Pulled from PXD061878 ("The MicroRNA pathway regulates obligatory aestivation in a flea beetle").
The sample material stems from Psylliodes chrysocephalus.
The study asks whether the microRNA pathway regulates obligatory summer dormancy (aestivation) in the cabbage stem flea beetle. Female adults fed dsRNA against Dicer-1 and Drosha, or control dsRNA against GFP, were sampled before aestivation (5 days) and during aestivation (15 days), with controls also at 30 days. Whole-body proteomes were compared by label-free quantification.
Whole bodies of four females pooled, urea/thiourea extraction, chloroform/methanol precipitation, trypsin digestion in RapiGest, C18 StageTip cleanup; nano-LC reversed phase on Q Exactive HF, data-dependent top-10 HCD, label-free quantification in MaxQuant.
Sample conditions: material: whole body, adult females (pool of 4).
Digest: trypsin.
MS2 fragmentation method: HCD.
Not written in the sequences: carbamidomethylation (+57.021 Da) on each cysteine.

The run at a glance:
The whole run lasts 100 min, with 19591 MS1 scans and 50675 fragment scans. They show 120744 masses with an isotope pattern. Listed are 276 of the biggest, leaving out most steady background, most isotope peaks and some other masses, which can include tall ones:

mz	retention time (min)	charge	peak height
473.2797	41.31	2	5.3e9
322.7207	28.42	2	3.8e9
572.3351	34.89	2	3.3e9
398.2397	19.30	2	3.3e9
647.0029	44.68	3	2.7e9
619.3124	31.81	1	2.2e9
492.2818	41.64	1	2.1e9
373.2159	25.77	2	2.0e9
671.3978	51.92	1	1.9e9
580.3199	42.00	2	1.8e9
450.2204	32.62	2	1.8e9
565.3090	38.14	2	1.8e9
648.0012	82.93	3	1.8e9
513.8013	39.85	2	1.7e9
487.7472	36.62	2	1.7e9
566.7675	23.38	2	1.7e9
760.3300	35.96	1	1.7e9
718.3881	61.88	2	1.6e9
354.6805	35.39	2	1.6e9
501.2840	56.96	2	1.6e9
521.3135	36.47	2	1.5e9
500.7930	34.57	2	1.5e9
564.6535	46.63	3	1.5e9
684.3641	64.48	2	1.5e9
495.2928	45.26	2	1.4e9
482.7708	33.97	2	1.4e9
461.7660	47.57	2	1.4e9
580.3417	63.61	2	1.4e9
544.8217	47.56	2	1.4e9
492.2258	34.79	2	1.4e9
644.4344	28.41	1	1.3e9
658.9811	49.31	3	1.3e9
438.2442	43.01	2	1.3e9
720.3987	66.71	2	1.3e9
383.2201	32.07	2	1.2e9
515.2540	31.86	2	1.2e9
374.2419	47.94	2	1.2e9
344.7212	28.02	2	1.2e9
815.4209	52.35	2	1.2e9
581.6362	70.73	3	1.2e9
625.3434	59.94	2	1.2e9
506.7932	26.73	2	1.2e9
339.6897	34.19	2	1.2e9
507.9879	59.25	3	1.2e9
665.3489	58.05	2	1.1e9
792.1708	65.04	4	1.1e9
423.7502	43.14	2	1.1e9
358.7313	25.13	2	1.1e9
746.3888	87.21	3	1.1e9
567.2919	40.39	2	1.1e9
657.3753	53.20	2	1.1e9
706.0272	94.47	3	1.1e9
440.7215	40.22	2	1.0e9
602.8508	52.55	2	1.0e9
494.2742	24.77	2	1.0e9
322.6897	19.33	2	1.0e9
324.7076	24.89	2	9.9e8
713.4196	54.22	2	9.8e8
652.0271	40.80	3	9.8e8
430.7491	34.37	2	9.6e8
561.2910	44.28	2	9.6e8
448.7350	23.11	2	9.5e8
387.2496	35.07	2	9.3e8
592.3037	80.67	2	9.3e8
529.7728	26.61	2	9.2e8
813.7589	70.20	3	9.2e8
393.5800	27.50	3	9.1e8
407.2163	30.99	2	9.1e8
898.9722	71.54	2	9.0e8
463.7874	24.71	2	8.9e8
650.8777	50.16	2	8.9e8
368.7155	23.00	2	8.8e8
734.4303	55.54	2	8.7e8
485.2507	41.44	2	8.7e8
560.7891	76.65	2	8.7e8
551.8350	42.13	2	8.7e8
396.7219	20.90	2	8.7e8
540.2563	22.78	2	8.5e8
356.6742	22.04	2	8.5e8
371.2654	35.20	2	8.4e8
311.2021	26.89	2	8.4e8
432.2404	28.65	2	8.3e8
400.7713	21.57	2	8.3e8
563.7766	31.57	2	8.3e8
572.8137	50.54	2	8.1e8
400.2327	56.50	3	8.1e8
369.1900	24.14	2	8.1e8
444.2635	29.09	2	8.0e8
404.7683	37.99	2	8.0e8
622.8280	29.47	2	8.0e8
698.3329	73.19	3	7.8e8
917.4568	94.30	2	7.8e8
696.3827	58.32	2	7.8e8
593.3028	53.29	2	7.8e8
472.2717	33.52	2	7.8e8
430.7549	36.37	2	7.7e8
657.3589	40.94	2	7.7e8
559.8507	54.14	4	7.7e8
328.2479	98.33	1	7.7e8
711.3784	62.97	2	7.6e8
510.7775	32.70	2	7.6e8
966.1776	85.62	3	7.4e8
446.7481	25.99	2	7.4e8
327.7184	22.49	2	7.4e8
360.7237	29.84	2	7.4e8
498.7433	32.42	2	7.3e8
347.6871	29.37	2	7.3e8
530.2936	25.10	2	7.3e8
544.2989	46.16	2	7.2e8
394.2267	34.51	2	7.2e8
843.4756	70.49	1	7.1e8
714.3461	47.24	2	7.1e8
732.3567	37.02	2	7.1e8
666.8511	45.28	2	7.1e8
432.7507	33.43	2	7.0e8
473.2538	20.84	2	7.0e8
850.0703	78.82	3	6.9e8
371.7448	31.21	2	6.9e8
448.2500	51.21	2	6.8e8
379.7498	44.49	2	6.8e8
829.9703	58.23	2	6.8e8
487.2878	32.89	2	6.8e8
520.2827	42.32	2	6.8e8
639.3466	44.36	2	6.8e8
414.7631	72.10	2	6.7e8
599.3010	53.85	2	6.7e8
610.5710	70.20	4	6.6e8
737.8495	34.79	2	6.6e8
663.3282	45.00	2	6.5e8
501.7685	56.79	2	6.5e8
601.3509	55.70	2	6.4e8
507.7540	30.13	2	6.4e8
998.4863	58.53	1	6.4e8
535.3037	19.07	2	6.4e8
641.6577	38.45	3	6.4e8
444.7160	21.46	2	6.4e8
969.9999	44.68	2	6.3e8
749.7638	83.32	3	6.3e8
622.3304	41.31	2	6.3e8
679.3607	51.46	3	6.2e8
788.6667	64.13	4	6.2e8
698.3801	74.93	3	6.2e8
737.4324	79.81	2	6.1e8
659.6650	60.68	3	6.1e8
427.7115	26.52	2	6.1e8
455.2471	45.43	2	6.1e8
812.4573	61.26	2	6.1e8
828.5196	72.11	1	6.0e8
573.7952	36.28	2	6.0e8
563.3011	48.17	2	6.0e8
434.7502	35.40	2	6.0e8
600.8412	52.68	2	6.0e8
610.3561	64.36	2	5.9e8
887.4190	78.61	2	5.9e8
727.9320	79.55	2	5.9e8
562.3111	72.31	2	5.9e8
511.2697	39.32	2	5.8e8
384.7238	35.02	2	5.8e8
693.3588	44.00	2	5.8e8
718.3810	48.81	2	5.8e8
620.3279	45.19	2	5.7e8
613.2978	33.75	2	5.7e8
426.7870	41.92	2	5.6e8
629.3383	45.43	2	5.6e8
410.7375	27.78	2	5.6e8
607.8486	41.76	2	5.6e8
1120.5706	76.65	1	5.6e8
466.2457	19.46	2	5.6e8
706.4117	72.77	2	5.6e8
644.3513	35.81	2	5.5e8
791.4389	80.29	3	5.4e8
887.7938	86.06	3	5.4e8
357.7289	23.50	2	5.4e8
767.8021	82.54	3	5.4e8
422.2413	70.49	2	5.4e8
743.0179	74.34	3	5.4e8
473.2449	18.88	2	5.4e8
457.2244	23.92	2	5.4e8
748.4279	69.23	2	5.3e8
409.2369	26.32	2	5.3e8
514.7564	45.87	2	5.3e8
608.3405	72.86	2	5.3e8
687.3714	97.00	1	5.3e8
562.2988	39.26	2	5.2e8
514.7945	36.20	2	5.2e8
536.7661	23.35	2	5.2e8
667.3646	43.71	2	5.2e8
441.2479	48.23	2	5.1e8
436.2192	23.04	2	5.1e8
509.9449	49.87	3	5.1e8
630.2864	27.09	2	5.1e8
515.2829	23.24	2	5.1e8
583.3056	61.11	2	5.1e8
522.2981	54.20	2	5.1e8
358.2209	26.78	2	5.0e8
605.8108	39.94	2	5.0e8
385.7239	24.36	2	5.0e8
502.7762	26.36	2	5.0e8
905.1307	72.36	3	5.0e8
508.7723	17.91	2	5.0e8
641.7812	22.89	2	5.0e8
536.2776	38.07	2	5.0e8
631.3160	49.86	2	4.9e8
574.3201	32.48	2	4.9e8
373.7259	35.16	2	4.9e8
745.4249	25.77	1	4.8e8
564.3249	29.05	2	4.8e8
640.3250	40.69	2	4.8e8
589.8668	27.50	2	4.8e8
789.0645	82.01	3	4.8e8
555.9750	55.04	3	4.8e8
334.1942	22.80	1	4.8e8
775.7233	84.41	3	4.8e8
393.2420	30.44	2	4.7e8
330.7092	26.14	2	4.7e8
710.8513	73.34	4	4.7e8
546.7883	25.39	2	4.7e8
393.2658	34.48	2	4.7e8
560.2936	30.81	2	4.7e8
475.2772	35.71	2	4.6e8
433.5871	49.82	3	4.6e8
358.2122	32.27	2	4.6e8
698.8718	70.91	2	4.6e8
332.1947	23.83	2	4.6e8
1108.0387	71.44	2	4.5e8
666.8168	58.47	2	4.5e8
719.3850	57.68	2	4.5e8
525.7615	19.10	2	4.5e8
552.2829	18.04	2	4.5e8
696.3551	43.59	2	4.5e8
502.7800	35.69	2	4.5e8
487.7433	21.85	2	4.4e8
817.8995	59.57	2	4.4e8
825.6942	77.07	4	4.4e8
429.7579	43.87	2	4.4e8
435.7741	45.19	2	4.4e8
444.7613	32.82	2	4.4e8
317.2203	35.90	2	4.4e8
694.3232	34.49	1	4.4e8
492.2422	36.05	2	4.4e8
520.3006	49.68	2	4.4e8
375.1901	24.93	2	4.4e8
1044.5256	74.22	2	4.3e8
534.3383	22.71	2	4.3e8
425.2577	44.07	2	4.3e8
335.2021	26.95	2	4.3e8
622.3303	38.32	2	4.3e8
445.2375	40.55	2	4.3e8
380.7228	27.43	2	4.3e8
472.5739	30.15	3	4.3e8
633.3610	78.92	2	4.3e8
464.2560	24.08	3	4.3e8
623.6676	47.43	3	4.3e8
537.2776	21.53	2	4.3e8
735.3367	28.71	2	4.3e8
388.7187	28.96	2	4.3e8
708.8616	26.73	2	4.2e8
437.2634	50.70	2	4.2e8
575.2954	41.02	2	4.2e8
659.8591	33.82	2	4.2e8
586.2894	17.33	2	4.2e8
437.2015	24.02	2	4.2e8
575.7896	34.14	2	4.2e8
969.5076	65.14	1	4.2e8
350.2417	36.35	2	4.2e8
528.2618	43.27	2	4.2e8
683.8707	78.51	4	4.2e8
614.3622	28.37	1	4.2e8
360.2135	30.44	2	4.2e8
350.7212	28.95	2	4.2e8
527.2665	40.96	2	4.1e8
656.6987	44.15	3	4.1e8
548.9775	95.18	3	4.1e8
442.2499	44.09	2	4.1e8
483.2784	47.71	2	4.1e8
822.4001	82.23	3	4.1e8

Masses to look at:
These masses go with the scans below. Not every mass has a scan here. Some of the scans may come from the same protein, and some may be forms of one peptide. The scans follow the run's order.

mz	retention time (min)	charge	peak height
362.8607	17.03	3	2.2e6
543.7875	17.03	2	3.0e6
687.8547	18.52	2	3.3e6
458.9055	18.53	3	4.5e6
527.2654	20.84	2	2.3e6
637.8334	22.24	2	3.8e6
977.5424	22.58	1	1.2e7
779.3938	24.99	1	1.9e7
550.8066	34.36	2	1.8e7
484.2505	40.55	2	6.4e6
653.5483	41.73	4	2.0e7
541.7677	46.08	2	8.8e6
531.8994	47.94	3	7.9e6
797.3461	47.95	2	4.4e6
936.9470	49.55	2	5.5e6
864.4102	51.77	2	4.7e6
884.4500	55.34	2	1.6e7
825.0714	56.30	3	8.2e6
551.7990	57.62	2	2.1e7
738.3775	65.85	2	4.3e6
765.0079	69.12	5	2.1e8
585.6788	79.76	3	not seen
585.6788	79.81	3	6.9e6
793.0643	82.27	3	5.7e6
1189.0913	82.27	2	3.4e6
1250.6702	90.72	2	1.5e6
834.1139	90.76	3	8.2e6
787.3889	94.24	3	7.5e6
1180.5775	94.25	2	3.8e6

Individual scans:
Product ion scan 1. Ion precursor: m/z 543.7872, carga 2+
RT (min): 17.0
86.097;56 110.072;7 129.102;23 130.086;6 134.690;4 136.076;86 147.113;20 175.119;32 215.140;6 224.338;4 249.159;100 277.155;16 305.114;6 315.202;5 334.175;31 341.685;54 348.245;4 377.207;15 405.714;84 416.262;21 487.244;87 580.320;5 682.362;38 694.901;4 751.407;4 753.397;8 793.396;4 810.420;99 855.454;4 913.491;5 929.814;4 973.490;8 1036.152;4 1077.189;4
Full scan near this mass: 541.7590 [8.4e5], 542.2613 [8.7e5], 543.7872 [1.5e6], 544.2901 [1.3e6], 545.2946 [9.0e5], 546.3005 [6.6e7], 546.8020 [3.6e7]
Interpreted peaks: 86.097 is Imm-L/I, 110.072 is Imm-H, 136.076 is Imm-Y, 175.119 is y1, 249.159 is a2, 277.155 is b2, 334.175 is b3, 341.685 is y5++, 377.207 is y6++, 405.714 is y7++, 416.262 is y3, 487.244 is y8++, 682.362 is y5, 753.397 is y6, 793.396 is y7-NH3, 810.420 is y7, 973.490 is y8
Rank 1: LYGAHEIQR
Conf.: 99%
Source protein: Spectrin alpha chain (PSYICH_LOCUS6512, A0A9P0G8J2)

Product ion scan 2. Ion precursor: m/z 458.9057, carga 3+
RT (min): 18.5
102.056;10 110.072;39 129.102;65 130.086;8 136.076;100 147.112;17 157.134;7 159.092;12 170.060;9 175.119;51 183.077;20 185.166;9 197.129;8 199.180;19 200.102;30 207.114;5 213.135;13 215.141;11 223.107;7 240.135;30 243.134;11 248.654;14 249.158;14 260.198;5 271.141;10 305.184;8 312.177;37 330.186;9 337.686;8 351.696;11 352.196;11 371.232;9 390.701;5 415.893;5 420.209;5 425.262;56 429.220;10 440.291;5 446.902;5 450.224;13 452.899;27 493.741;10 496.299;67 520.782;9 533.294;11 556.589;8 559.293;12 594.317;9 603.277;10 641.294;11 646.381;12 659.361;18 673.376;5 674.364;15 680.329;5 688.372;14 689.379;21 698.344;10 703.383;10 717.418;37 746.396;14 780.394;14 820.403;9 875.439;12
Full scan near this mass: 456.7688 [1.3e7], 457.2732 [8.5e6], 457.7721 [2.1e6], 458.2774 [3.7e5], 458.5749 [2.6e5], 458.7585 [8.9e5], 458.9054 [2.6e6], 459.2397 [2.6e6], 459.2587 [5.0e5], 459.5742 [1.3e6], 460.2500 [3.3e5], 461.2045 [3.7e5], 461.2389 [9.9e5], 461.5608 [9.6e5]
Interpreted peaks: 102.056 is a1, 110.072 is Imm-H, 136.076 is Imm-Y, 175.119 is y1, 213.135 is y3++, 215.141 is LE-CO internal, 240.135 is b2-H2O, 243.134 is LE internal, 248.654 is y4++, 312.177 is y2, 330.186 is y5++, 371.232 is b3, 415.893 is y10+++, 425.262 is y3, 429.220 is y7-H2O++, 452.899 is parent-H2O+++, 493.741 is y8-H2O++, 496.299 is y4, 559.293 is y9++, 659.361 is y5, 698.344 is b6-H2O, 746.396 is y6, 875.439 is y7
Rank 1: EKLEESYALHR
Conf.: 99%
Source protein: Spectrin alpha chain (PSYICH_LOCUS6512, A0A9P0G8J2)

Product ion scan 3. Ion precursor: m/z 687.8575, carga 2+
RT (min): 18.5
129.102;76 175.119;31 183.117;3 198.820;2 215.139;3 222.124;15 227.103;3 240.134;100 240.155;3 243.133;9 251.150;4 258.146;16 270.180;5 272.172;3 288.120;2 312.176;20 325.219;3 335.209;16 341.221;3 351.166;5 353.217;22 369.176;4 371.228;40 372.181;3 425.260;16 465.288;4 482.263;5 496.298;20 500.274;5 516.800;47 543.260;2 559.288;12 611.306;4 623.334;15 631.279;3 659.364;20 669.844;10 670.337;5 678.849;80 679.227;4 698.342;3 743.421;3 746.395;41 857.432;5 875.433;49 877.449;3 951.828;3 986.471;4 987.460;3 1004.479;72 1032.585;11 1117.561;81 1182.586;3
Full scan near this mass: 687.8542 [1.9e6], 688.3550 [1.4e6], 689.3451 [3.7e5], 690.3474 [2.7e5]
Same neutral mass as scan 2, in a different charge state and at about the same time. Shared peaks include that scan's y1, y2, y3, y4, y5, y6, y7 and y9++.
Interpreted peaks: 175.119 is y1, 215.139 is LE-CO internal, 240.134 is b2-H2O, 243.133 is LE internal, 251.150 is LH internal, 258.146 is b2, 312.176 is y2, 353.217 is b3-H2O, 371.228 is b3, 425.260 is y3, 482.263 is b4-H2O, 496.298 is y4, 500.274 is b4, 559.288 is y9++, 611.306 is b5-H2O, 623.334 is y10++, 659.364 is y5, 678.849 is parent-H2O++, 698.342 is b6-H2O, 746.395 is y6, 857.432 is y7-H2O, 875.433 is y7, 986.471 is y8-H2O, 987.460 is y8-NH3, 1004.479 is y8, 1117.561 is y9, 1182.586 is b10-H2O
Rank 1: EKLEESYALHR
Conf.: 99%
Source protein: Spectrin alpha chain (PSYICH_LOCUS6512, A0A9P0G8J2)

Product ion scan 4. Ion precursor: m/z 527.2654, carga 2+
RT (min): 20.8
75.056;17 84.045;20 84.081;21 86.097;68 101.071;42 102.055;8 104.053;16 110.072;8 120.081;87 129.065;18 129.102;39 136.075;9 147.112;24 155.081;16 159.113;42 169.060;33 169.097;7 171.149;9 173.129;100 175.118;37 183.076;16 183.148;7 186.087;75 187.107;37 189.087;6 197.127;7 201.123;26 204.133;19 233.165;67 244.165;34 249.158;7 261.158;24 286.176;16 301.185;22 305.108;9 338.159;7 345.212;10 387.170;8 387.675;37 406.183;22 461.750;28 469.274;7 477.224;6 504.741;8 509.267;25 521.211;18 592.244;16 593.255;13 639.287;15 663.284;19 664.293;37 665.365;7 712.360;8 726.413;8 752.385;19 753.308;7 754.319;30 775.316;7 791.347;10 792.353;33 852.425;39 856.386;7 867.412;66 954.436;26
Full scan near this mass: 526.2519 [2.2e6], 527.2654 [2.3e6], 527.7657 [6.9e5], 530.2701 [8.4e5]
Interpreted peaks: 84.081 is Imm-K-NH3, 120.081 is Imm-F, 129.102 is y1-H2O, 147.112 is y1, 159.113 is a2, 169.097 is b2-H2O, 187.107 is b2, 204.133 is y2, 509.267 is y5, 665.365 is y7, 752.385 is y8, 867.412 is y9, 954.436 is y10
Rank 1: VSDSGVSFAGK
Conf.: 99%
Source protein: Ran-GTPase activating protein 1 C-terminal domain-containing protein (PSYICH_LOCUS15672, A0A9P0GLP4)

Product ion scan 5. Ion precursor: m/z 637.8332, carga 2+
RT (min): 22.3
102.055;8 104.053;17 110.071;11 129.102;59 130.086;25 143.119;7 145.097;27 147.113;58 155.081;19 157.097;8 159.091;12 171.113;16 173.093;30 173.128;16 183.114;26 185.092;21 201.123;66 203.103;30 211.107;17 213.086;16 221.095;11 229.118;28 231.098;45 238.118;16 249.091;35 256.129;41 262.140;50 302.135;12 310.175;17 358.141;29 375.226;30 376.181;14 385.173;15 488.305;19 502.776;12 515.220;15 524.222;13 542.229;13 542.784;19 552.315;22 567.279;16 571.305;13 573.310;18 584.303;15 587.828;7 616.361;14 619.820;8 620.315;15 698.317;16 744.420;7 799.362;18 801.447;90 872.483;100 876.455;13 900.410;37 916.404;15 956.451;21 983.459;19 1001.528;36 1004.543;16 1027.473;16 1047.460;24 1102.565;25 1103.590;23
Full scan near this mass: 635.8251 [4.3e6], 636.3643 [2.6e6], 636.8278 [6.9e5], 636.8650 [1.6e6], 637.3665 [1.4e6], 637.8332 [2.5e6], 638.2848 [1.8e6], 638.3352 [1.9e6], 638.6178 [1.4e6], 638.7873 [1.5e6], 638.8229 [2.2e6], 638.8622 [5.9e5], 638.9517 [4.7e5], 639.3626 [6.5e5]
Interpreted peaks: 102.055 is Imm-E, 129.102 is y1-H2O, 130.086 is y1-NH3, 145.097 is a2, 147.113 is y1, 155.081 is b2-H2O, 173.093 is b2, 256.129 is b3-H2O, 262.140 is y2, 302.135 is TEA internal, 375.226 is y3, 385.173 is b4-H2O, 488.305 is y4, 542.784 is y10-H2O++, 616.361 is y5, 744.420 is y6, 801.447 is y7, 872.483 is y8, 1001.528 is y9, 1102.565 is y10
Rank 1: ATTEAGQQLLDK
Conf.: 99%
Source protein: Spectrin alpha chain (PSYICH_LOCUS6512, A0A9P0G8J2)
Probable co-eluting peptide: EVM[+15.9949]TTMEQYK/2 at m/z 638.28, with 229.118 is b2, 310.175 is y2, 567.279 is y4, 698.317 is y5, 799.362 is y6, 900.410 is y7

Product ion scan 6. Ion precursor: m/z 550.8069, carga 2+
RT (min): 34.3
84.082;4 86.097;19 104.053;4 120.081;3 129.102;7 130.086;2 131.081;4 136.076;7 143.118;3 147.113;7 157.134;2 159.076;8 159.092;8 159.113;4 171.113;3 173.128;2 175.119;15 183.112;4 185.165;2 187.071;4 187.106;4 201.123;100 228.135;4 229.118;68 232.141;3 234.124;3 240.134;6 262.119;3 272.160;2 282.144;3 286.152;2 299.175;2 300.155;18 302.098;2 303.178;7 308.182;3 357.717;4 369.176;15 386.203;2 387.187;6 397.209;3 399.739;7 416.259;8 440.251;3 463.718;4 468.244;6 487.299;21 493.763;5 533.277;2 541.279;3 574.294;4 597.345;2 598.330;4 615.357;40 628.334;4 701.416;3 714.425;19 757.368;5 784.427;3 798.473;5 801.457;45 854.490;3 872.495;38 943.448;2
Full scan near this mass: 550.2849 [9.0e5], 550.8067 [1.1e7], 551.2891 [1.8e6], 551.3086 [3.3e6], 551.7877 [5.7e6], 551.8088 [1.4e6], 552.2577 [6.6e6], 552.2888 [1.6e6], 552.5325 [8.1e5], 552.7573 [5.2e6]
Interpreted peaks: 86.097 is Imm-L/I, 131.081 is AS-CO internal, 159.076 is AS internal, 159.113 is SV-CO internal, 175.119 is y1, 187.106 is SV internal, 201.123 is a2, 228.135 is VQ internal, 229.118 is b2, 272.160 is a3, 282.144 is b3-H2O, 286.152 is y2-NH3, 300.155 is b3, 303.178 is y2, 308.182 is y5++, 357.717 is y6++, 369.176 is b4-H2O, 386.203 is ASVQ internal, 387.187 is b4, 416.259 is y3, 468.244 is b5-H2O, 487.299 is y4, 598.330 is y5-NH3, 615.357 is y5, 714.425 is y6, 784.427 is y7-NH3, 801.457 is y7, 854.490 is y8-H2O, 872.495 is y8
Rank 1: DLASVQALQR
Conf.: 99%
Source protein: Spectrin alpha chain (PSYICH_LOCUS6512, A0A9P0G8J2)

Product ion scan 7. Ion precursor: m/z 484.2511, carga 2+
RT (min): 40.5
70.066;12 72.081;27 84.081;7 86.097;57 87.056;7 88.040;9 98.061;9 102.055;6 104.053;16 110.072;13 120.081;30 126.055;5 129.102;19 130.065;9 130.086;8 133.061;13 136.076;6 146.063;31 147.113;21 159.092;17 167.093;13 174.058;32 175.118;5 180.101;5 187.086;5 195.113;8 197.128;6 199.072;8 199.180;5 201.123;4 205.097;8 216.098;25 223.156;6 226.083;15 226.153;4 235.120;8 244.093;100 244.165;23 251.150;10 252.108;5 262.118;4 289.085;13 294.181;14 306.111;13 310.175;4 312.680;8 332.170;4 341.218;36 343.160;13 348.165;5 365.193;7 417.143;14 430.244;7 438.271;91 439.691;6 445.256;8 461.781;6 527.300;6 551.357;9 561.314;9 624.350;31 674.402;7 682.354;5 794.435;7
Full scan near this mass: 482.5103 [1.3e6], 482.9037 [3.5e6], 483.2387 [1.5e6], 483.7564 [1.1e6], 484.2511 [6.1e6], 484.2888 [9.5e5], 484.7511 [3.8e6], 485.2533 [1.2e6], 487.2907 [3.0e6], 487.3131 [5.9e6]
Interpreted peaks: 70.066 is Imm-P, 84.081 is Imm-K-NH3, 86.097 is Imm-L/I, 88.040 is Imm-D, 104.053 is Imm-M, 129.102 is y1-H2O, 130.086 is y1-NH3, 146.063 is a1, 147.113 is y1, 174.058 is b1, 226.153 is y2-H2O, 244.165 is y2, 289.085 is b2, 341.218 is y3, 417.143 is b3, 438.271 is y4, 551.357 is y5, 794.435 is y7
Rank 1: [+42.0106]-MDQIPPPK
Conf.: 99%
Source protein: Spectrin alpha chain (PSYICH_LOCUS6512, A0A9P0G8J2)

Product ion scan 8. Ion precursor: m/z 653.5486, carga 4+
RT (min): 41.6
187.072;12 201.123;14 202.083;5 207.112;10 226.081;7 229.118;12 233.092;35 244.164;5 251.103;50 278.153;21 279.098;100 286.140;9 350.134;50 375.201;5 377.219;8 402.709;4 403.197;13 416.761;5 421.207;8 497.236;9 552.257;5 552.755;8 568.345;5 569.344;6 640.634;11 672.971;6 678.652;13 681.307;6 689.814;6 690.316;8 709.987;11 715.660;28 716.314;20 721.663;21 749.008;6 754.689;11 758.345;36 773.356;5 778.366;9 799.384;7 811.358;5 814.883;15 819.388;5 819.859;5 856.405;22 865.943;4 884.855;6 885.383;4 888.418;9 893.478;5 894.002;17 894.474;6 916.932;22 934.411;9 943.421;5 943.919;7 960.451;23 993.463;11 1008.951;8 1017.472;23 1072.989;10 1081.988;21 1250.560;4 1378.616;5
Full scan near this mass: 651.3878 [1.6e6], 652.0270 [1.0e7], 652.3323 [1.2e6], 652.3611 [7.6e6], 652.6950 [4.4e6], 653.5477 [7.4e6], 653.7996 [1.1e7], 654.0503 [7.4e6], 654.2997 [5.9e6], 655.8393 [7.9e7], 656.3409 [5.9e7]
Interpreted peaks: 187.072 is DA internal, 201.123 is VE-CO internal, 202.083 is NS internal, 229.118 is VE internal, 251.103 is a2, 278.153 is y2, 279.098 is b2, 286.140 is DAV internal, 350.134 is b3, 377.219 is y3, 497.236 is y9++, 552.257 is y10-H2O++, 552.755 is y10-NH3++, 640.634 is y17+++, 672.971 is b18+++, 678.652 is y18+++, 681.307 is b12++, 689.814 is y12++, 690.316 is y12++ M+1, 721.663 is y19+++, 754.689 is y20+++, 758.345 is y13++, 778.366 is y21+++, 799.384 is y7, 814.883 is y14++, 856.405 is y8, 888.418 is y15++, 916.932 is y16++, 960.451 is y17++, 993.463 is y9, 1008.951 is b18++, 1017.472 is y18++, 1072.989 is y19-H2O++, 1081.988 is y19++, 1250.560 is y11, 1378.616 is y12
Rank 1: YDAVENSGFIHQEQHGGFSMVMK
Conf.: 75%
Competing matches: anything else (confidence 25%)

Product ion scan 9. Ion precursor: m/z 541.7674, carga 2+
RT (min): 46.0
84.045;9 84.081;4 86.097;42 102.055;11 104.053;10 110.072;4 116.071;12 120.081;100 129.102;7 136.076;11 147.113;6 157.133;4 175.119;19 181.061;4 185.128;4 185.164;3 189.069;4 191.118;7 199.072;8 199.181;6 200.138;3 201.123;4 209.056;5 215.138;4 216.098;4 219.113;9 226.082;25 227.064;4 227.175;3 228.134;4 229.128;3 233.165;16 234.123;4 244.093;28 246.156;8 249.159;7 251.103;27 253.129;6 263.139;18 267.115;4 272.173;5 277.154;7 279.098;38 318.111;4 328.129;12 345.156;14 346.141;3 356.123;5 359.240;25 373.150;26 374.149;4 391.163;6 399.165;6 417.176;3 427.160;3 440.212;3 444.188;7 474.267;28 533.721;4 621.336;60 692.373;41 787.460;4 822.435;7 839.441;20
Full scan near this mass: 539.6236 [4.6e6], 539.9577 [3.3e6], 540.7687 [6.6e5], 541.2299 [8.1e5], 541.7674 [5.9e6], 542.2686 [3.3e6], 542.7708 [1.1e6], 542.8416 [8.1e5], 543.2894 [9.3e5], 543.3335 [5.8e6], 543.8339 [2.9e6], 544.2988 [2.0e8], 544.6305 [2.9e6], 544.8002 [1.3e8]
Interpreted peaks: 84.045 is Imm-E-H2O, 86.097 is Imm-L/I, 102.055 is a1, 120.081 is Imm-F, 157.133 is IA-CO internal, 175.119 is y1, 185.128 is IA internal, 191.118 is FA-CO internal, 216.098 is a2, 219.113 is FA internal, 226.082 is b2-H2O, 227.064 is b2-NH3, 229.128 is y2-NH3, 244.093 is b2, 246.156 is y2, 359.240 is y3, 373.150 is b3-H2O, 391.163 is b3, 444.188 is b4-H2O, 474.267 is y4, 621.336 is y5, 692.373 is y6, 839.441 is y7
Rank 1: ENFAFDIAR
Conf.: 99%
Source protein: TLC domain-containing protein (PSYICH_LOCUS7044, A0A9P0CWW2)

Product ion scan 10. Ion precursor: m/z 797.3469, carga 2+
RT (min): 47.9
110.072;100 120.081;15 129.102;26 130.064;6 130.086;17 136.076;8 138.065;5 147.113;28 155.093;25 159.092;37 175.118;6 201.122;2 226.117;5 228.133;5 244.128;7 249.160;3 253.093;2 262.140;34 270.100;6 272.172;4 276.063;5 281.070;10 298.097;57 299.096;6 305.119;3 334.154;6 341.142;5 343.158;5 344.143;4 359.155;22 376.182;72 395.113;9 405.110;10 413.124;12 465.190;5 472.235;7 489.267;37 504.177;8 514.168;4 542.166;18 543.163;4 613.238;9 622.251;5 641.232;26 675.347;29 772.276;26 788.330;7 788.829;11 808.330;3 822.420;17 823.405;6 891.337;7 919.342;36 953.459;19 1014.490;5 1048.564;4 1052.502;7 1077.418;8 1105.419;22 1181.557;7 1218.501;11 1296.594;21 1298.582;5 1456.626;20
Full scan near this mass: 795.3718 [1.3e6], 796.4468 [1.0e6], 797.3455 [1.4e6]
Interpreted peaks: 110.072 is Imm-H, 120.081 is Imm-F, 129.102 is y1-H2O, 130.086 is y1-NH3, 147.113 is y1, 159.092 is Imm-W, 228.133 is IN internal, 244.128 is y2-H2O, 262.140 is y2, 270.100 is a2, 276.063 is CD internal, 298.097 is b2, 334.154 is FW internal, 344.143 is DEV internal, 359.155 is y3-NH3, 376.182 is y3, 395.113 is b3-H2O, 405.110 is CDE internal, 413.124 is b3, 472.235 is y4-NH3, 489.267 is y4, 504.177 is CDEV internal, 514.168 is a4, 542.166 is b4, 613.238 is a5, 641.232 is b5, 675.347 is y5, 772.276 is b6, 788.829 is parent-NH3++, 822.420 is y6, 919.342 is b7, 953.459 is y7, 1105.419 is b8, 1181.557 is y9, 1218.501 is b9, 1296.594 is y10, 1456.626 is y11
Rank 1: HCDEVMFWINDK
Conf.: 99%
Source protein: Spectrin alpha chain (PSYICH_LOCUS6512, A0A9P0G8J2)

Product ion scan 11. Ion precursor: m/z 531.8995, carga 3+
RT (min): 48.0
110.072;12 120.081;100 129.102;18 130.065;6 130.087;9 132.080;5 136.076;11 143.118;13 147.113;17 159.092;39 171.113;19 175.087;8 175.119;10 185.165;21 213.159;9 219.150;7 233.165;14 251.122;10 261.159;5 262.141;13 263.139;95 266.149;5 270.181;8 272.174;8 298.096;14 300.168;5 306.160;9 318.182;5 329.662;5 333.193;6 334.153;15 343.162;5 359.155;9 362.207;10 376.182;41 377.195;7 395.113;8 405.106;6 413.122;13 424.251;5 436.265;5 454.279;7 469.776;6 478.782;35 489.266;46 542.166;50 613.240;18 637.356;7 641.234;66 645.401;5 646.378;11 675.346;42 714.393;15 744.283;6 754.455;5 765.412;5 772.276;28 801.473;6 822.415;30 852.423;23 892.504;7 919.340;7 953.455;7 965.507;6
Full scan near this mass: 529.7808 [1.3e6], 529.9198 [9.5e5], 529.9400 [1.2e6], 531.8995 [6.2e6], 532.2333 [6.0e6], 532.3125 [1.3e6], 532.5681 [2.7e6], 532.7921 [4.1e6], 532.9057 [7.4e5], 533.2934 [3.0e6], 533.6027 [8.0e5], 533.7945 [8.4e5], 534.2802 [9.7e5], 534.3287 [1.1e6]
The same neutral mass as scan 10, in a different charge state and at about the same time. Shared peaks include that scan's b7, y1, y2, y3, y4, y5, y6 and y7.
Interpreted peaks: 110.072 is Imm-H, 120.081 is Imm-F, 129.102 is y1-H2O, 130.087 is y1-NH3, 147.113 is y1, 159.092 is Imm-W, 262.141 is y2, 272.174 is WI-CO internal, 298.096 is b2, 300.168 is WI internal, 306.160 is FW-CO internal, 329.662 is y5-NH3++, 334.153 is FW internal, 343.162 is IND internal, 359.155 is y3-NH3, 376.182 is y3, 395.113 is b3-H2O, 405.106 is CDE internal, 413.122 is b3, 489.266 is y4, 542.166 is b4, 613.240 is a5, 641.234 is b5, 675.346 is y5, 744.283 is a6, 772.276 is b6, 822.415 is y6, 919.340 is b7, 953.455 is y7
Rank 1: HCDEVMFWINDK
Conf.: 99%
Source protein: Spectrin alpha chain (PSYICH_LOCUS6512, A0A9P0G8J2)

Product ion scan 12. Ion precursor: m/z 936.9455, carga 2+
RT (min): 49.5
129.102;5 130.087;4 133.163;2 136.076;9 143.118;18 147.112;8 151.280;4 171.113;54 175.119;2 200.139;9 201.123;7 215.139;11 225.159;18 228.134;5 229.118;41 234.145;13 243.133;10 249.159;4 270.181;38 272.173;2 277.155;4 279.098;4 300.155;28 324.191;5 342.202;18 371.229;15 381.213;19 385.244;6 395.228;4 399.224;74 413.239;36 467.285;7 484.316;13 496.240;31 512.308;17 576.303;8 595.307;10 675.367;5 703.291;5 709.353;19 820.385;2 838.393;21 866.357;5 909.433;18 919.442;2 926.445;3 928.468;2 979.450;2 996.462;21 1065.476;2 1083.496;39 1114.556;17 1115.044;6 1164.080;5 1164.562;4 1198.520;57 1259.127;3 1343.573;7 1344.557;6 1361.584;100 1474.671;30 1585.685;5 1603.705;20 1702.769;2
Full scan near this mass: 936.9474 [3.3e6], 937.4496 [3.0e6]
Interpreted peaks: 129.102 is y1-H2O, 130.087 is y1-NH3, 136.076 is Imm-Y, 143.118 is AV-CO internal, 147.112 is y1, 171.113 is AV internal, 201.123 is DI-CO internal, 229.118 is DI internal, 234.145 is y2, 249.159 is IY-CO internal, 277.155 is IY internal, 279.098 is YD internal, 371.229 is a4, 381.213 is y3, 399.224 is b4, 484.316 is a5, 496.240 is y4, 512.308 is b5, 595.307 is y5, 675.367 is b6, 709.353 is y6, 820.385 is y7-H2O, 838.393 is y7, 909.433 is y8, 996.462 is y9, 1065.476 is y10-H2O, 1083.496 is y10, 1198.520 is y11, 1343.573 is y12-H2O, 1344.557 is y12-NH3, 1361.584 is y12, 1474.671 is y13
Rank 1: IAVDIYDSSAENVDFSK
Conf.: 75%
Competing matches: anything else (confidence 25%)

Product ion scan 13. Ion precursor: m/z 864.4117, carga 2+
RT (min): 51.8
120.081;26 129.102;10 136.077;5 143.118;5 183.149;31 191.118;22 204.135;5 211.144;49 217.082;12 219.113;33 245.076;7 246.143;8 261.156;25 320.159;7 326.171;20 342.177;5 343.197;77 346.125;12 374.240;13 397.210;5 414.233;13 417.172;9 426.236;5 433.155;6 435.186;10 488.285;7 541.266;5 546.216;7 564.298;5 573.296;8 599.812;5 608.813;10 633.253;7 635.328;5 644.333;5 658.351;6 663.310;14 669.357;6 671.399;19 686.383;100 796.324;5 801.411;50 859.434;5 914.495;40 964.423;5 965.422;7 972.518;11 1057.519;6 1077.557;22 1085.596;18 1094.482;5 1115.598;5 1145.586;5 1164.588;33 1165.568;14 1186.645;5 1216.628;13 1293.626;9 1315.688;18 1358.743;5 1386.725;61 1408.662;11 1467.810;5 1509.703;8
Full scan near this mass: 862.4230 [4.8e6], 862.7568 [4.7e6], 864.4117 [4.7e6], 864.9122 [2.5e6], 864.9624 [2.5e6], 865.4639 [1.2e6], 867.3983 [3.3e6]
Interpreted peaks: 120.081 is Imm-F, 129.102 is y1-H2O, 136.077 is Imm-Y, 191.118 is a2, 204.135 is y2, 217.082 is TD internal, 219.113 is b2, 245.076 is DE internal, 261.156 is y3, 320.159 is b3, 326.171 is LDP internal, 342.177 is NLGG internal, 346.125 is TDE internal, 374.240 is y4, 417.172 is b4-H2O, 426.236 is PTNL internal, 433.155 is TDES internal, 435.186 is b4, 488.285 is y5, 546.216 is b5-H2O, 633.253 is b6-H2O, 669.357 is y7-NH3, 686.383 is y7, 796.324 is b7-H2O, 801.411 is y8, 914.495 is y9, 1077.557 is y10, 1164.588 is y11, 1293.626 is y12, 1408.662 is y13, 1509.703 is y14
Rank 1: FATDESYLDPTNLGGK
Conf.: 99%
Source protein: Spectrin alpha chain (PSYICH_LOCUS6512, A0A9P0G8J2)

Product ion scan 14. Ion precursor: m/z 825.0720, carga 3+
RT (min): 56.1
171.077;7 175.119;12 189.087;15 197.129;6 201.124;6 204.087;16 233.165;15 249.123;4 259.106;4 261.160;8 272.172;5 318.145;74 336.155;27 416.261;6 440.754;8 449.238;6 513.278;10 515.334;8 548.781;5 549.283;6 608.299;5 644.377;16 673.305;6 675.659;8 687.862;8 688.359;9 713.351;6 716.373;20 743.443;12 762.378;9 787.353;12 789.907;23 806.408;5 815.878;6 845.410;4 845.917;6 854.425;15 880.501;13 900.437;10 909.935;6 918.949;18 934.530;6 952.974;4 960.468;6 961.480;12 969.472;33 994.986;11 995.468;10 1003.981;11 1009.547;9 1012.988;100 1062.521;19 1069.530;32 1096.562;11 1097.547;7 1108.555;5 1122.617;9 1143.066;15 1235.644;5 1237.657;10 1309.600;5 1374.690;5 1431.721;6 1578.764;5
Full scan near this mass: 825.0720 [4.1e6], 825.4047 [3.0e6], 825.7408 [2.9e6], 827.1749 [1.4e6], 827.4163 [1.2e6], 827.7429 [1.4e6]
Interpreted peaks: 171.077 is b2-H2O, 175.119 is y1, 189.087 is b2, 201.124 is LS internal, 233.165 is FL-CO internal, 249.123 is TF internal, 261.160 is FL internal, 318.145 is b3-H2O, 336.155 is b3, 416.261 is y3, 440.754 is y7++, 449.238 is b4, 515.334 is y4, 644.377 is y5, 687.862 is y11++, 688.359 is y11++ M+1, 713.351 is y18+++, 716.373 is y12++, 743.443 is y6, 762.378 is y19+++, 789.907 is y13++, 845.410 is y14-H2O++, 845.917 is y14-NH3++, 854.425 is y14++, 880.501 is y7, 909.935 is y15-H2O++, 918.949 is y15++, 960.468 is y16-H2O++, 969.472 is y16++, 1003.981 is y17-H2O++, 1009.547 is y8, 1012.988 is y17++, 1069.530 is y18++, 1122.617 is y9, 1143.066 is y19++, 1237.657 is y10, 1431.721 is y12
Rank 1: STFLSTEEFGHDLEHVEVLQR
Conf.: 99%
Source protein: Spectrin alpha chain (PSYICH_LOCUS6512, A0A9P0G8J2)

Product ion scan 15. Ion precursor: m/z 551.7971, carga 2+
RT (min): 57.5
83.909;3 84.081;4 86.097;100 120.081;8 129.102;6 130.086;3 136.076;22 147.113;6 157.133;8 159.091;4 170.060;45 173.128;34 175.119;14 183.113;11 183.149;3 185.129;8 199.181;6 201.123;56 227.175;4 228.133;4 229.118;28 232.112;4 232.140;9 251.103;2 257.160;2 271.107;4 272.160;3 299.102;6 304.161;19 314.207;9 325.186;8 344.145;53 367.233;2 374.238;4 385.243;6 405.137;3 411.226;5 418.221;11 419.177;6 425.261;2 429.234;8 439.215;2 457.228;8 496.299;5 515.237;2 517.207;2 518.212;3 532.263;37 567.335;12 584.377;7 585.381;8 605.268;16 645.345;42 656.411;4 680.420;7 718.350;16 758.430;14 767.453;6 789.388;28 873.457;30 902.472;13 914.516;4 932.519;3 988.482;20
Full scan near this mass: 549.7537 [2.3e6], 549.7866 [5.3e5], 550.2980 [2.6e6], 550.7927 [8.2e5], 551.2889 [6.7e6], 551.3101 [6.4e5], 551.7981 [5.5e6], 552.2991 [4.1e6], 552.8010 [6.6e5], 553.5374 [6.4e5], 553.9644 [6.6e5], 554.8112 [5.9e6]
Interpreted peaks: 86.097 is Imm-L/I, 159.091 is Imm-W, 173.128 is a2, 175.119 is y1, 183.113 is b2-H2O, 201.123 is b2, 304.161 is y2, 314.207 is b3, 367.233 is b4-H2O, 385.243 is b4, 605.268 is y4, 718.350 is y5, 789.388 is y6, 902.472 is y7
Rank 1: SLIALWDER
Conf.: 99%
Source protein: Spectrin alpha chain (PSYICH_LOCUS6512, A0A9P0G8J2)

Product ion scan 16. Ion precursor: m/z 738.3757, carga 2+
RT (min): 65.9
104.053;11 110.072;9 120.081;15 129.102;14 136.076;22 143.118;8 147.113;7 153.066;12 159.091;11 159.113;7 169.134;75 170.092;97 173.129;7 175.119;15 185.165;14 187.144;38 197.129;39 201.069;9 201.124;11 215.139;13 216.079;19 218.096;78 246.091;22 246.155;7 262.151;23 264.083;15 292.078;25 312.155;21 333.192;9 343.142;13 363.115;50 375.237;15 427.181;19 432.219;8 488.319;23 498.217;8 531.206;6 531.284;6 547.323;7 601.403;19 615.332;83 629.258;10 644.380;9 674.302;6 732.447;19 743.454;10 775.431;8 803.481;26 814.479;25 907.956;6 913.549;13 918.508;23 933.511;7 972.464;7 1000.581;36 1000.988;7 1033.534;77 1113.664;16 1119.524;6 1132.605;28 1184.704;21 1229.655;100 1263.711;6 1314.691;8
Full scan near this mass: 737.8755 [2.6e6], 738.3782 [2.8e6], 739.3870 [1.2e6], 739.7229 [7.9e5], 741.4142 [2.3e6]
Interpreted peaks: 104.053 is Imm-M, 169.134 is PV-CO internal, 173.129 is IS-CO internal, 175.119 is y1, 197.129 is PV internal, 201.124 is IS internal, 218.096 is a2, 246.091 is b2, 262.151 is y2, 312.155 is PVD internal, 343.142 is b3, 375.237 is y3, 427.181 is PVDD internal, 488.319 is y4, 498.217 is PVDDA internal, 601.403 is y5, 615.332 is y11++, 629.258 is PVDDAM internal, 732.447 is y6, 803.481 is y7, 918.508 is y8, 1033.534 is y9, 1132.605 is y10, 1229.655 is y11
Rank 1: NMPVDDAMILISR with an M+1 precursor
Conf.: 99%
Source protein: RRM domain-containing protein (PSYICH_LOCUS3988, A0A9P0CMB6)

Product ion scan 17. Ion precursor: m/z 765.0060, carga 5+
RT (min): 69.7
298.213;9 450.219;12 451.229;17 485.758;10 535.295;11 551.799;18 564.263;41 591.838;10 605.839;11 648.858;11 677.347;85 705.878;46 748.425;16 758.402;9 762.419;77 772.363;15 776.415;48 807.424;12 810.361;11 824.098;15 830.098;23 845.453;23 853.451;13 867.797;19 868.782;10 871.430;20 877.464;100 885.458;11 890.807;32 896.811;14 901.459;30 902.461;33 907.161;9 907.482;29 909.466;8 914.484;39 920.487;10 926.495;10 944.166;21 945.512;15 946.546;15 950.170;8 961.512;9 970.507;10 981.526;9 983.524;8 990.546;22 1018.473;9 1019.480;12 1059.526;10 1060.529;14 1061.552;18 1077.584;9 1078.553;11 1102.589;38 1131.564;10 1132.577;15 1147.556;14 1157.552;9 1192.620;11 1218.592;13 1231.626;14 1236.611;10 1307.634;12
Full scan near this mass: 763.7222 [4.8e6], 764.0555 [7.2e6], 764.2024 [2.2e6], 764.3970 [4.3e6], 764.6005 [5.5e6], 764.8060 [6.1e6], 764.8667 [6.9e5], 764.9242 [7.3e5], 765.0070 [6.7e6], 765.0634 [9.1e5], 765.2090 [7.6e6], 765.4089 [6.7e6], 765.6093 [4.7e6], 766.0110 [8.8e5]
Interpreted peaks: none
Rank 1: none found

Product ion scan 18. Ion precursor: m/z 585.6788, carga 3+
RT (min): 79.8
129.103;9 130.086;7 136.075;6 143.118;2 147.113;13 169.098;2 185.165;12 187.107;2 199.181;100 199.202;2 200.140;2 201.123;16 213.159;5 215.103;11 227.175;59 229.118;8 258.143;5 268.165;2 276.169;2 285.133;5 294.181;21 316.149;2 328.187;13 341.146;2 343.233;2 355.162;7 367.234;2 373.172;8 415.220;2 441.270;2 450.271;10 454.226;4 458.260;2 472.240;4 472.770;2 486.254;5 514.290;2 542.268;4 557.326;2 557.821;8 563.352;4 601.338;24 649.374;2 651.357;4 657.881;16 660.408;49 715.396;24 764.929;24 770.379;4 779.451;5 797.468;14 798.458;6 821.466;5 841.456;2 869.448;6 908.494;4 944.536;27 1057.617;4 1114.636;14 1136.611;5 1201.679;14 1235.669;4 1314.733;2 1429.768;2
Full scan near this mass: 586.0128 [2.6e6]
Interpreted peaks: 129.103 is y1-H2O, 130.086 is y1-NH3, 147.113 is y1, 185.165 is LV-CO internal, 187.107 is VD-CO internal, 199.181 is a2, 201.123 is LS internal, 213.159 is LV internal, 215.103 is VD internal, 227.175 is b2, 229.118 is DL internal, 258.143 is LSG internal, 268.165 is PIG internal, 276.169 is y2-H2O, 285.133 is FH internal, 294.181 is y2, 316.149 is DLS internal, 328.187 is LVD internal, 367.234 is PIGV internal, 373.172 is DLSG internal, 415.220 is VDLS internal, 441.270 is b4, 450.271 is y4, 472.770 is y8++, 557.821 is y10++, 563.352 is y5, 601.338 is y11++, 649.374 is y12-NH3++, 657.881 is y12++, 660.408 is y6, 715.396 is y13++, 764.929 is y14++, 797.468 is y7, 821.466 is y15++, 944.536 is y8, 1057.617 is y9, 1114.636 is y10, 1201.679 is y11, 1314.733 is y12, 1429.768 is y13
Rank 1: LLVDLSGIFHPIGVFK
Conf.: 99%
Source protein: Nuclear pore membrane glycoprotein 210 (PSYICH_LOCUS1502, A0A9P0G5D1)

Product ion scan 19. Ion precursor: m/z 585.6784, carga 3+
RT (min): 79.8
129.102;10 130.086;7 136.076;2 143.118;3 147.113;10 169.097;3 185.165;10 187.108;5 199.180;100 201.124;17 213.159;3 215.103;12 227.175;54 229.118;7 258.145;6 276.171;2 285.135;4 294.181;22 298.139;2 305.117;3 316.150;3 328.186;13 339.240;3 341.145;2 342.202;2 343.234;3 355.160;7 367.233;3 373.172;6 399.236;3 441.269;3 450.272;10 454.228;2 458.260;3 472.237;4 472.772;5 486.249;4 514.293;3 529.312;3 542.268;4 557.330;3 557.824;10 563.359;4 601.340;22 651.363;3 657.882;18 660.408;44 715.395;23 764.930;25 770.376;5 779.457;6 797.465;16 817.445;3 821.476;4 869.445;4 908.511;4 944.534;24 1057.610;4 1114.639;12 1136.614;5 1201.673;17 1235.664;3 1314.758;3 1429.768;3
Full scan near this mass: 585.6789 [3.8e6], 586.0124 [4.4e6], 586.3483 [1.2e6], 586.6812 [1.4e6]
Same precursor as scan 18 and at about the same time. Shared peaks include that scan's y10++, y11, y11++, y12, y12++, y13++, y14++ and y15++.
Interpreted peaks: 129.102 is y1-H2O, 130.086 is y1-NH3, 147.113 is y1, 185.165 is LV-CO internal, 187.108 is VD-CO internal, 199.180 is a2, 201.124 is LS internal, 213.159 is LV internal, 215.103 is VD internal, 227.175 is b2, 229.118 is DL internal, 258.145 is LSG internal, 276.171 is y2-H2O, 285.135 is FH internal, 294.181 is y2, 298.139 is DLS-H2O internal, 316.150 is DLS internal, 328.186 is LVD internal, 367.233 is PIGV internal, 373.172 is DLSG internal, 399.236 is y7++, 441.269 is b4, 450.272 is y4, 472.772 is y8++, 529.312 is y9++, 557.824 is y10++, 563.359 is y5, 601.340 is y11++, 657.882 is y12++, 660.408 is y6, 715.395 is y13++, 764.930 is y14++, 797.465 is y7, 821.476 is y15++, 944.534 is y8, 1057.610 is y9, 1114.639 is y10, 1201.673 is y11, 1314.758 is y12
Rank 1: LLVDLSGIFHPIGVFK
Conf.: 99%
Source protein: Nuclear pore membrane glycoprotein 210 (PSYICH_LOCUS1502, A0A9P0G5D1)

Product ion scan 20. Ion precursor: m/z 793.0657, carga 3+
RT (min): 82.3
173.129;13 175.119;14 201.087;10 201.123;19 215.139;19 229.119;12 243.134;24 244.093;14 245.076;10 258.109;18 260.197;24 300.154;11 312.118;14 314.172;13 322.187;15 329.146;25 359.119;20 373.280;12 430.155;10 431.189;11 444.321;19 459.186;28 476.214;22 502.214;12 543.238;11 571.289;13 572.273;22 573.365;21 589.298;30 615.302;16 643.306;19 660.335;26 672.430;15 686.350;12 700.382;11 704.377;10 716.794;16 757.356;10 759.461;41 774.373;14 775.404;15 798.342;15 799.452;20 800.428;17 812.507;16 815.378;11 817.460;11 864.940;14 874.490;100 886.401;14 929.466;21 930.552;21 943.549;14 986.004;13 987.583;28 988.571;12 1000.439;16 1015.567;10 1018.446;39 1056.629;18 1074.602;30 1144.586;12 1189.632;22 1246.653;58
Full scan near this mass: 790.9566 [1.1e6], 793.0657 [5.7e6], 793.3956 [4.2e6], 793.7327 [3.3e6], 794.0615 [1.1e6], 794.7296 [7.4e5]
Interpreted peaks: 173.129 is SL-CO internal, 201.087 is EA internal, 201.123 is SL internal, 229.119 is DL internal, 244.093 is NE internal, 245.076 is ED internal, 258.109 is b2, 260.197 is y2, 300.154 is VEA internal, 312.118 is b3-NH3, 314.172 is EAL internal, 329.146 is b3, 359.119 is NED internal, 373.280 is y3, 430.155 is ANED internal, 444.321 is y4, 459.186 is b4-NH3, 476.214 is b4, 571.289 is b5-H2O, 572.273 is b5-NH3, 573.365 is y5, 589.298 is b5, 643.306 is b6-NH3, 660.335 is b6, 672.430 is y6, 757.356 is b7-NH3, 759.461 is y7, 774.373 is b7, 874.490 is y8, 886.401 is b8-NH3, 987.583 is y9, 1000.439 is b9-H2O, 1018.446 is b9, 1074.602 is y10, 1189.632 is y11, 1246.653 is y12
Rank 1: QEAFLANEDLGDSLDSVEALIK
Conf.: 99%
Source protein: Spectrin alpha chain (PSYICH_LOCUS6512, A0A9P0G8J2)

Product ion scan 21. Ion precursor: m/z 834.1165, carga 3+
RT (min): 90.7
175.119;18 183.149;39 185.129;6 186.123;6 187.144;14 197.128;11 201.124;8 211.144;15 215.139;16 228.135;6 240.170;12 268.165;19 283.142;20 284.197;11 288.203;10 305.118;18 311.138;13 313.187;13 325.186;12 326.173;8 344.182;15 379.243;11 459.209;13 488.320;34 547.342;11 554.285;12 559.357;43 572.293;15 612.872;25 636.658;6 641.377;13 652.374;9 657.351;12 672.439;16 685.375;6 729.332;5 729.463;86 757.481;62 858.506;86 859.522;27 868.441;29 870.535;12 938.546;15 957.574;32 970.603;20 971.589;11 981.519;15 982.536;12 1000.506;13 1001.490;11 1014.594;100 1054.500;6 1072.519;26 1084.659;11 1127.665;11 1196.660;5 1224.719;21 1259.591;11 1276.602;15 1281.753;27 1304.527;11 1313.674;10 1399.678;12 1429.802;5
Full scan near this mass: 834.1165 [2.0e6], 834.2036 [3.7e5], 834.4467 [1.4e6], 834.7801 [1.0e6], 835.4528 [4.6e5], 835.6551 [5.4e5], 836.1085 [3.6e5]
Interpreted peaks: 175.119 is y1, 183.149 is PI-CO internal, 185.129 is LA internal, 187.144 is a2, 197.128 is b2-H2O, 201.124 is LS internal, 211.144 is PI internal, 215.139 is b2, 268.165 is GPI internal, 288.203 is y2, 325.186 is GPIG internal, 326.173 is b3-H2O, 344.182 is b3, 459.209 is TELD internal, 488.320 is y4, 554.285 is b5-H2O, 559.357 is y5, 572.293 is b5, 612.872 is y12++, 641.377 is y13++, 672.439 is y6, 685.375 is b6, 729.463 is y7, 858.506 is y8, 957.574 is y9, 1001.490 is b9, 1014.594 is y10, 1054.500 is b10-H2O, 1072.519 is b10, 1224.719 is y12, 1259.591 is b12-NH3, 1276.602 is b12, 1281.753 is y13
Rank 1: LTELDLSDNAFGPIGVEGLASLLR
Conf.: 99%
Source protein: Ran-GTPase activating protein 1 C-terminal domain-containing protein (PSYICH_LOCUS15672, A0A9P0GLP4)

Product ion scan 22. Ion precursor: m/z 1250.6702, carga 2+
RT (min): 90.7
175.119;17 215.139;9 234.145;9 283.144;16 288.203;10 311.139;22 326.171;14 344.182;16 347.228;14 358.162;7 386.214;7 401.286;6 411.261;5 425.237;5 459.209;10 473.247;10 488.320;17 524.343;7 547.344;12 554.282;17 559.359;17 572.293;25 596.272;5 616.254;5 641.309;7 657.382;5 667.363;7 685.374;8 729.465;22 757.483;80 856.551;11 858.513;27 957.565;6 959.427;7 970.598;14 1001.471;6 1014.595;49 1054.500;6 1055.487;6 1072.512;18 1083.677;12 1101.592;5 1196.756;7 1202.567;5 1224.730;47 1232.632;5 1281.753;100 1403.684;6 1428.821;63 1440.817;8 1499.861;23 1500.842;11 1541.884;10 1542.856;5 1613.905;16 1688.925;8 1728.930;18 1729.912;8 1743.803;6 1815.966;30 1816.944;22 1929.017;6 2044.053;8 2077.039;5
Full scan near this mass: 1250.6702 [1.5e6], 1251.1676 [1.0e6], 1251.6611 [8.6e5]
The same neutral mass as scan 21, in a different charge state and at about the same time. Recurring here: that scan's y4, y5, y7, y8, y9, y10, y12 and y13.
Interpreted peaks: 175.119 is y1, 215.139 is b2, 288.203 is y2, 326.171 is b3-H2O, 344.182 is b3, 358.162 is ELD internal, 401.286 is y3, 459.209 is TELD internal, 488.320 is y4, 554.282 is b5-H2O, 559.359 is y5, 572.293 is b5, 657.382 is a6, 667.363 is b6-H2O, 685.374 is b6, 729.465 is y7, 858.513 is y8, 957.565 is y9, 1001.471 is b9, 1014.595 is y10, 1054.500 is b10-H2O, 1055.487 is b10-NH3, 1072.512 is b10, 1202.567 is b11-NH3, 1224.730 is y12, 1281.753 is y13, 1428.821 is y14, 1499.861 is y15, 1613.905 is y16, 1728.930 is y17, 1815.966 is y18, 2044.053 is y20
Rank 1: LTELDLSDNAFGPIGVEGLASLLR
Conf.: 99%
Source protein: Ran-GTPase activating protein 1 C-terminal domain-containing protein (PSYICH_LOCUS15672, A0A9P0GLP4)

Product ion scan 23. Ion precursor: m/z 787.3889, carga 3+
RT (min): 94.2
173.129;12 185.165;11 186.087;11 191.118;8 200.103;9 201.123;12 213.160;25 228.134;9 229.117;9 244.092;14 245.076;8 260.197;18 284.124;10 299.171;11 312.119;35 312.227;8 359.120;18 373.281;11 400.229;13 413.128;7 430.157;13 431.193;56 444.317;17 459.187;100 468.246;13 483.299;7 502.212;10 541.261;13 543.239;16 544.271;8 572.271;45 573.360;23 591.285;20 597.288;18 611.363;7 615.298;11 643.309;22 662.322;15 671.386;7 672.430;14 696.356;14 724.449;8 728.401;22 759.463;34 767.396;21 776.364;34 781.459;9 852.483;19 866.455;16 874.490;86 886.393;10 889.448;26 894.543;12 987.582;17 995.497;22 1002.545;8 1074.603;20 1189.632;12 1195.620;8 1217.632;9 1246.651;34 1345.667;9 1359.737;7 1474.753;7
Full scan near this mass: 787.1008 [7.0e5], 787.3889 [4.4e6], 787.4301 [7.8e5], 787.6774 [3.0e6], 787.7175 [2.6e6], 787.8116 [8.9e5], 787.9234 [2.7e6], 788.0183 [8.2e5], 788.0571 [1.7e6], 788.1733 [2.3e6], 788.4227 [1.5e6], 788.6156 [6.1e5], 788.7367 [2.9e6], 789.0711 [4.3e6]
Compared with scan 20, this peptide measures about 17.03 Da lighter. Recurring here: that scan's y4, y5, y6, y7, y8, y10, y11 and y12. Shifted by that mass: that scan's b3 to 312.119, b4 to 459.187, b5 to 572.271, b6 to 643.309.
Interpreted peaks: 173.129 is SL-CO internal, 186.087 is AN internal, 201.123 is SL internal, 229.117 is DL internal, 244.092 is NE internal, 245.076 is ED internal, 260.197 is y2, 284.124 is a3, 299.171 is LAN internal, 312.119 is b3, 359.120 is NED internal, 373.281 is y3, 430.157 is ANED internal, 431.193 is a4, 444.317 is y4, 459.187 is b4, 572.271 is b5, 573.360 is y5, 643.309 is b6, 672.430 is y6, 759.463 is y7, 874.490 is y8, 886.393 is b8, 1074.603 is y10, 1189.632 is y11, 1246.651 is y12, 1359.737 is y13, 1474.753 is y14
Rank 1: [-17.0265]-QEAFLANEDLGDSLDSVEALIK
Conf.: 99%
Source protein: Spectrin alpha chain (PSYICH_LOCUS6512, A0A9P0G8J2)
Probable co-eluting peptide: VIVPSNIEPIDEVLNAVQNTLLNASNNTR/4 at m/z 787.67, with 213.160 is b2, 312.227 is b3, 591.285 is y5, 662.322 is y6, 776.364 is y7, 852.483 is b8, 889.448 is y8

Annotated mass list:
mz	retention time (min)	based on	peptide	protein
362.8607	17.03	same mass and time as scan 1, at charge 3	LYGAHEIQR	Spectrin alpha chain (A0A9P0G8J2)
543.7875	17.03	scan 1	LYGAHEIQR	Spectrin alpha chain (A0A9P0G8J2)
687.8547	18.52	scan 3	EKLEESYALHR	Spectrin alpha chain (A0A9P0G8J2)
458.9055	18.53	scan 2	EKLEESYALHR	Spectrin alpha chain (A0A9P0G8J2)
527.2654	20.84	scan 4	VSDSGVSFAGK	Ran-GTPase activating protein 1 C-terminal domain-containing protein (A0A9P0GLP4)
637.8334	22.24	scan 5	ATTEAGQQLLDK	Spectrin alpha chain (A0A9P0G8J2)
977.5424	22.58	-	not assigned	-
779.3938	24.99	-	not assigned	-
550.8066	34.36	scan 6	DLASVQALQR	Spectrin alpha chain (A0A9P0G8J2)
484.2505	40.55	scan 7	[+42.0106]-MDQIPPPK	Spectrin alpha chain (A0A9P0G8J2)
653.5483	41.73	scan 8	YDAVENSGFIHQEQHGGFSMVMK (uncertain)	-
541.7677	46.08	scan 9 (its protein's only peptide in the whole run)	ENFAFDIAR	TLC domain-containing protein (A0A9P0CWW2) (rests on one peptide)
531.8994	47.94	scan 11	HCDEVMFWINDK	Spectrin alpha chain (A0A9P0G8J2)
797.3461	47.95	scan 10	HCDEVMFWINDK	Spectrin alpha chain (A0A9P0G8J2)
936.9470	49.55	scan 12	IAVDIYDSSAENVDFSK (uncertain)	-
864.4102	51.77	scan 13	FATDESYLDPTNLGGK	Spectrin alpha chain (A0A9P0G8J2)
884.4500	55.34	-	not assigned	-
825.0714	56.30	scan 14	STFLSTEEFGHDLEHVEVLQR	Spectrin alpha chain (A0A9P0G8J2)
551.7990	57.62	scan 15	SLIALWDER	Spectrin alpha chain (A0A9P0G8J2)
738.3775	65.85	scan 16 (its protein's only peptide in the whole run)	NMPVDDAMILISR with an M+1 precursor	RRM domain-containing protein (A0A9P0CMB6) (rests on one peptide)
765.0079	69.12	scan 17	not assigned	-
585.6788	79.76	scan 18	LLVDLSGIFHPIGVFK	Nuclear pore membrane glycoprotein 210 (A0A9P0G5D1)
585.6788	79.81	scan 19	LLVDLSGIFHPIGVFK	Nuclear pore membrane glycoprotein 210 (A0A9P0G5D1)
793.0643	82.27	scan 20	QEAFLANEDLGDSLDSVEALIK	Spectrin alpha chain (A0A9P0G8J2)
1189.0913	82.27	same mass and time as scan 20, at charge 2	QEAFLANEDLGDSLDSVEALIK	Spectrin alpha chain (A0A9P0G8J2)
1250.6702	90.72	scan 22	LTELDLSDNAFGPIGVEGLASLLR	Ran-GTPase activating protein 1 C-terminal domain-containing protein (A0A9P0GLP4)
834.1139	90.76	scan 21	LTELDLSDNAFGPIGVEGLASLLR	Ran-GTPase activating protein 1 C-terminal domain-containing protein (A0A9P0GLP4)
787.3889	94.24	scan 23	[-17.0265]-QEAFLANEDLGDSLDSVEALIK	Spectrin alpha chain (A0A9P0G8J2)
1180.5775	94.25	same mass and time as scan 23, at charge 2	[-17.0265]-QEAFLANEDLGDSLDSVEALIK	Spectrin alpha chain (A0A9P0G8J2)

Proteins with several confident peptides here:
- Scans 1, 2, 3, 5, 6, 7, 10, 11, 13, 14, 15, 20 and 23: 10 peptides of Spectrin alpha chain (PSYICH_LOCUS6512, A0A9P0G8J2). These scans cover residues 1-8, 161-193, 255-263, 290-299, 359-369, 423-434, 455-463, 490-511 and 599-614 of its 2415 residues.
- Scans 4, 21 and 22: 2 peptides of Ran-GTPase activating protein 1 C-terminal domain-containing protein (PSYICH_LOCUS15672, A0A9P0GLP4). These scans cover residues 18-28 and 114-137 of its 575 residues.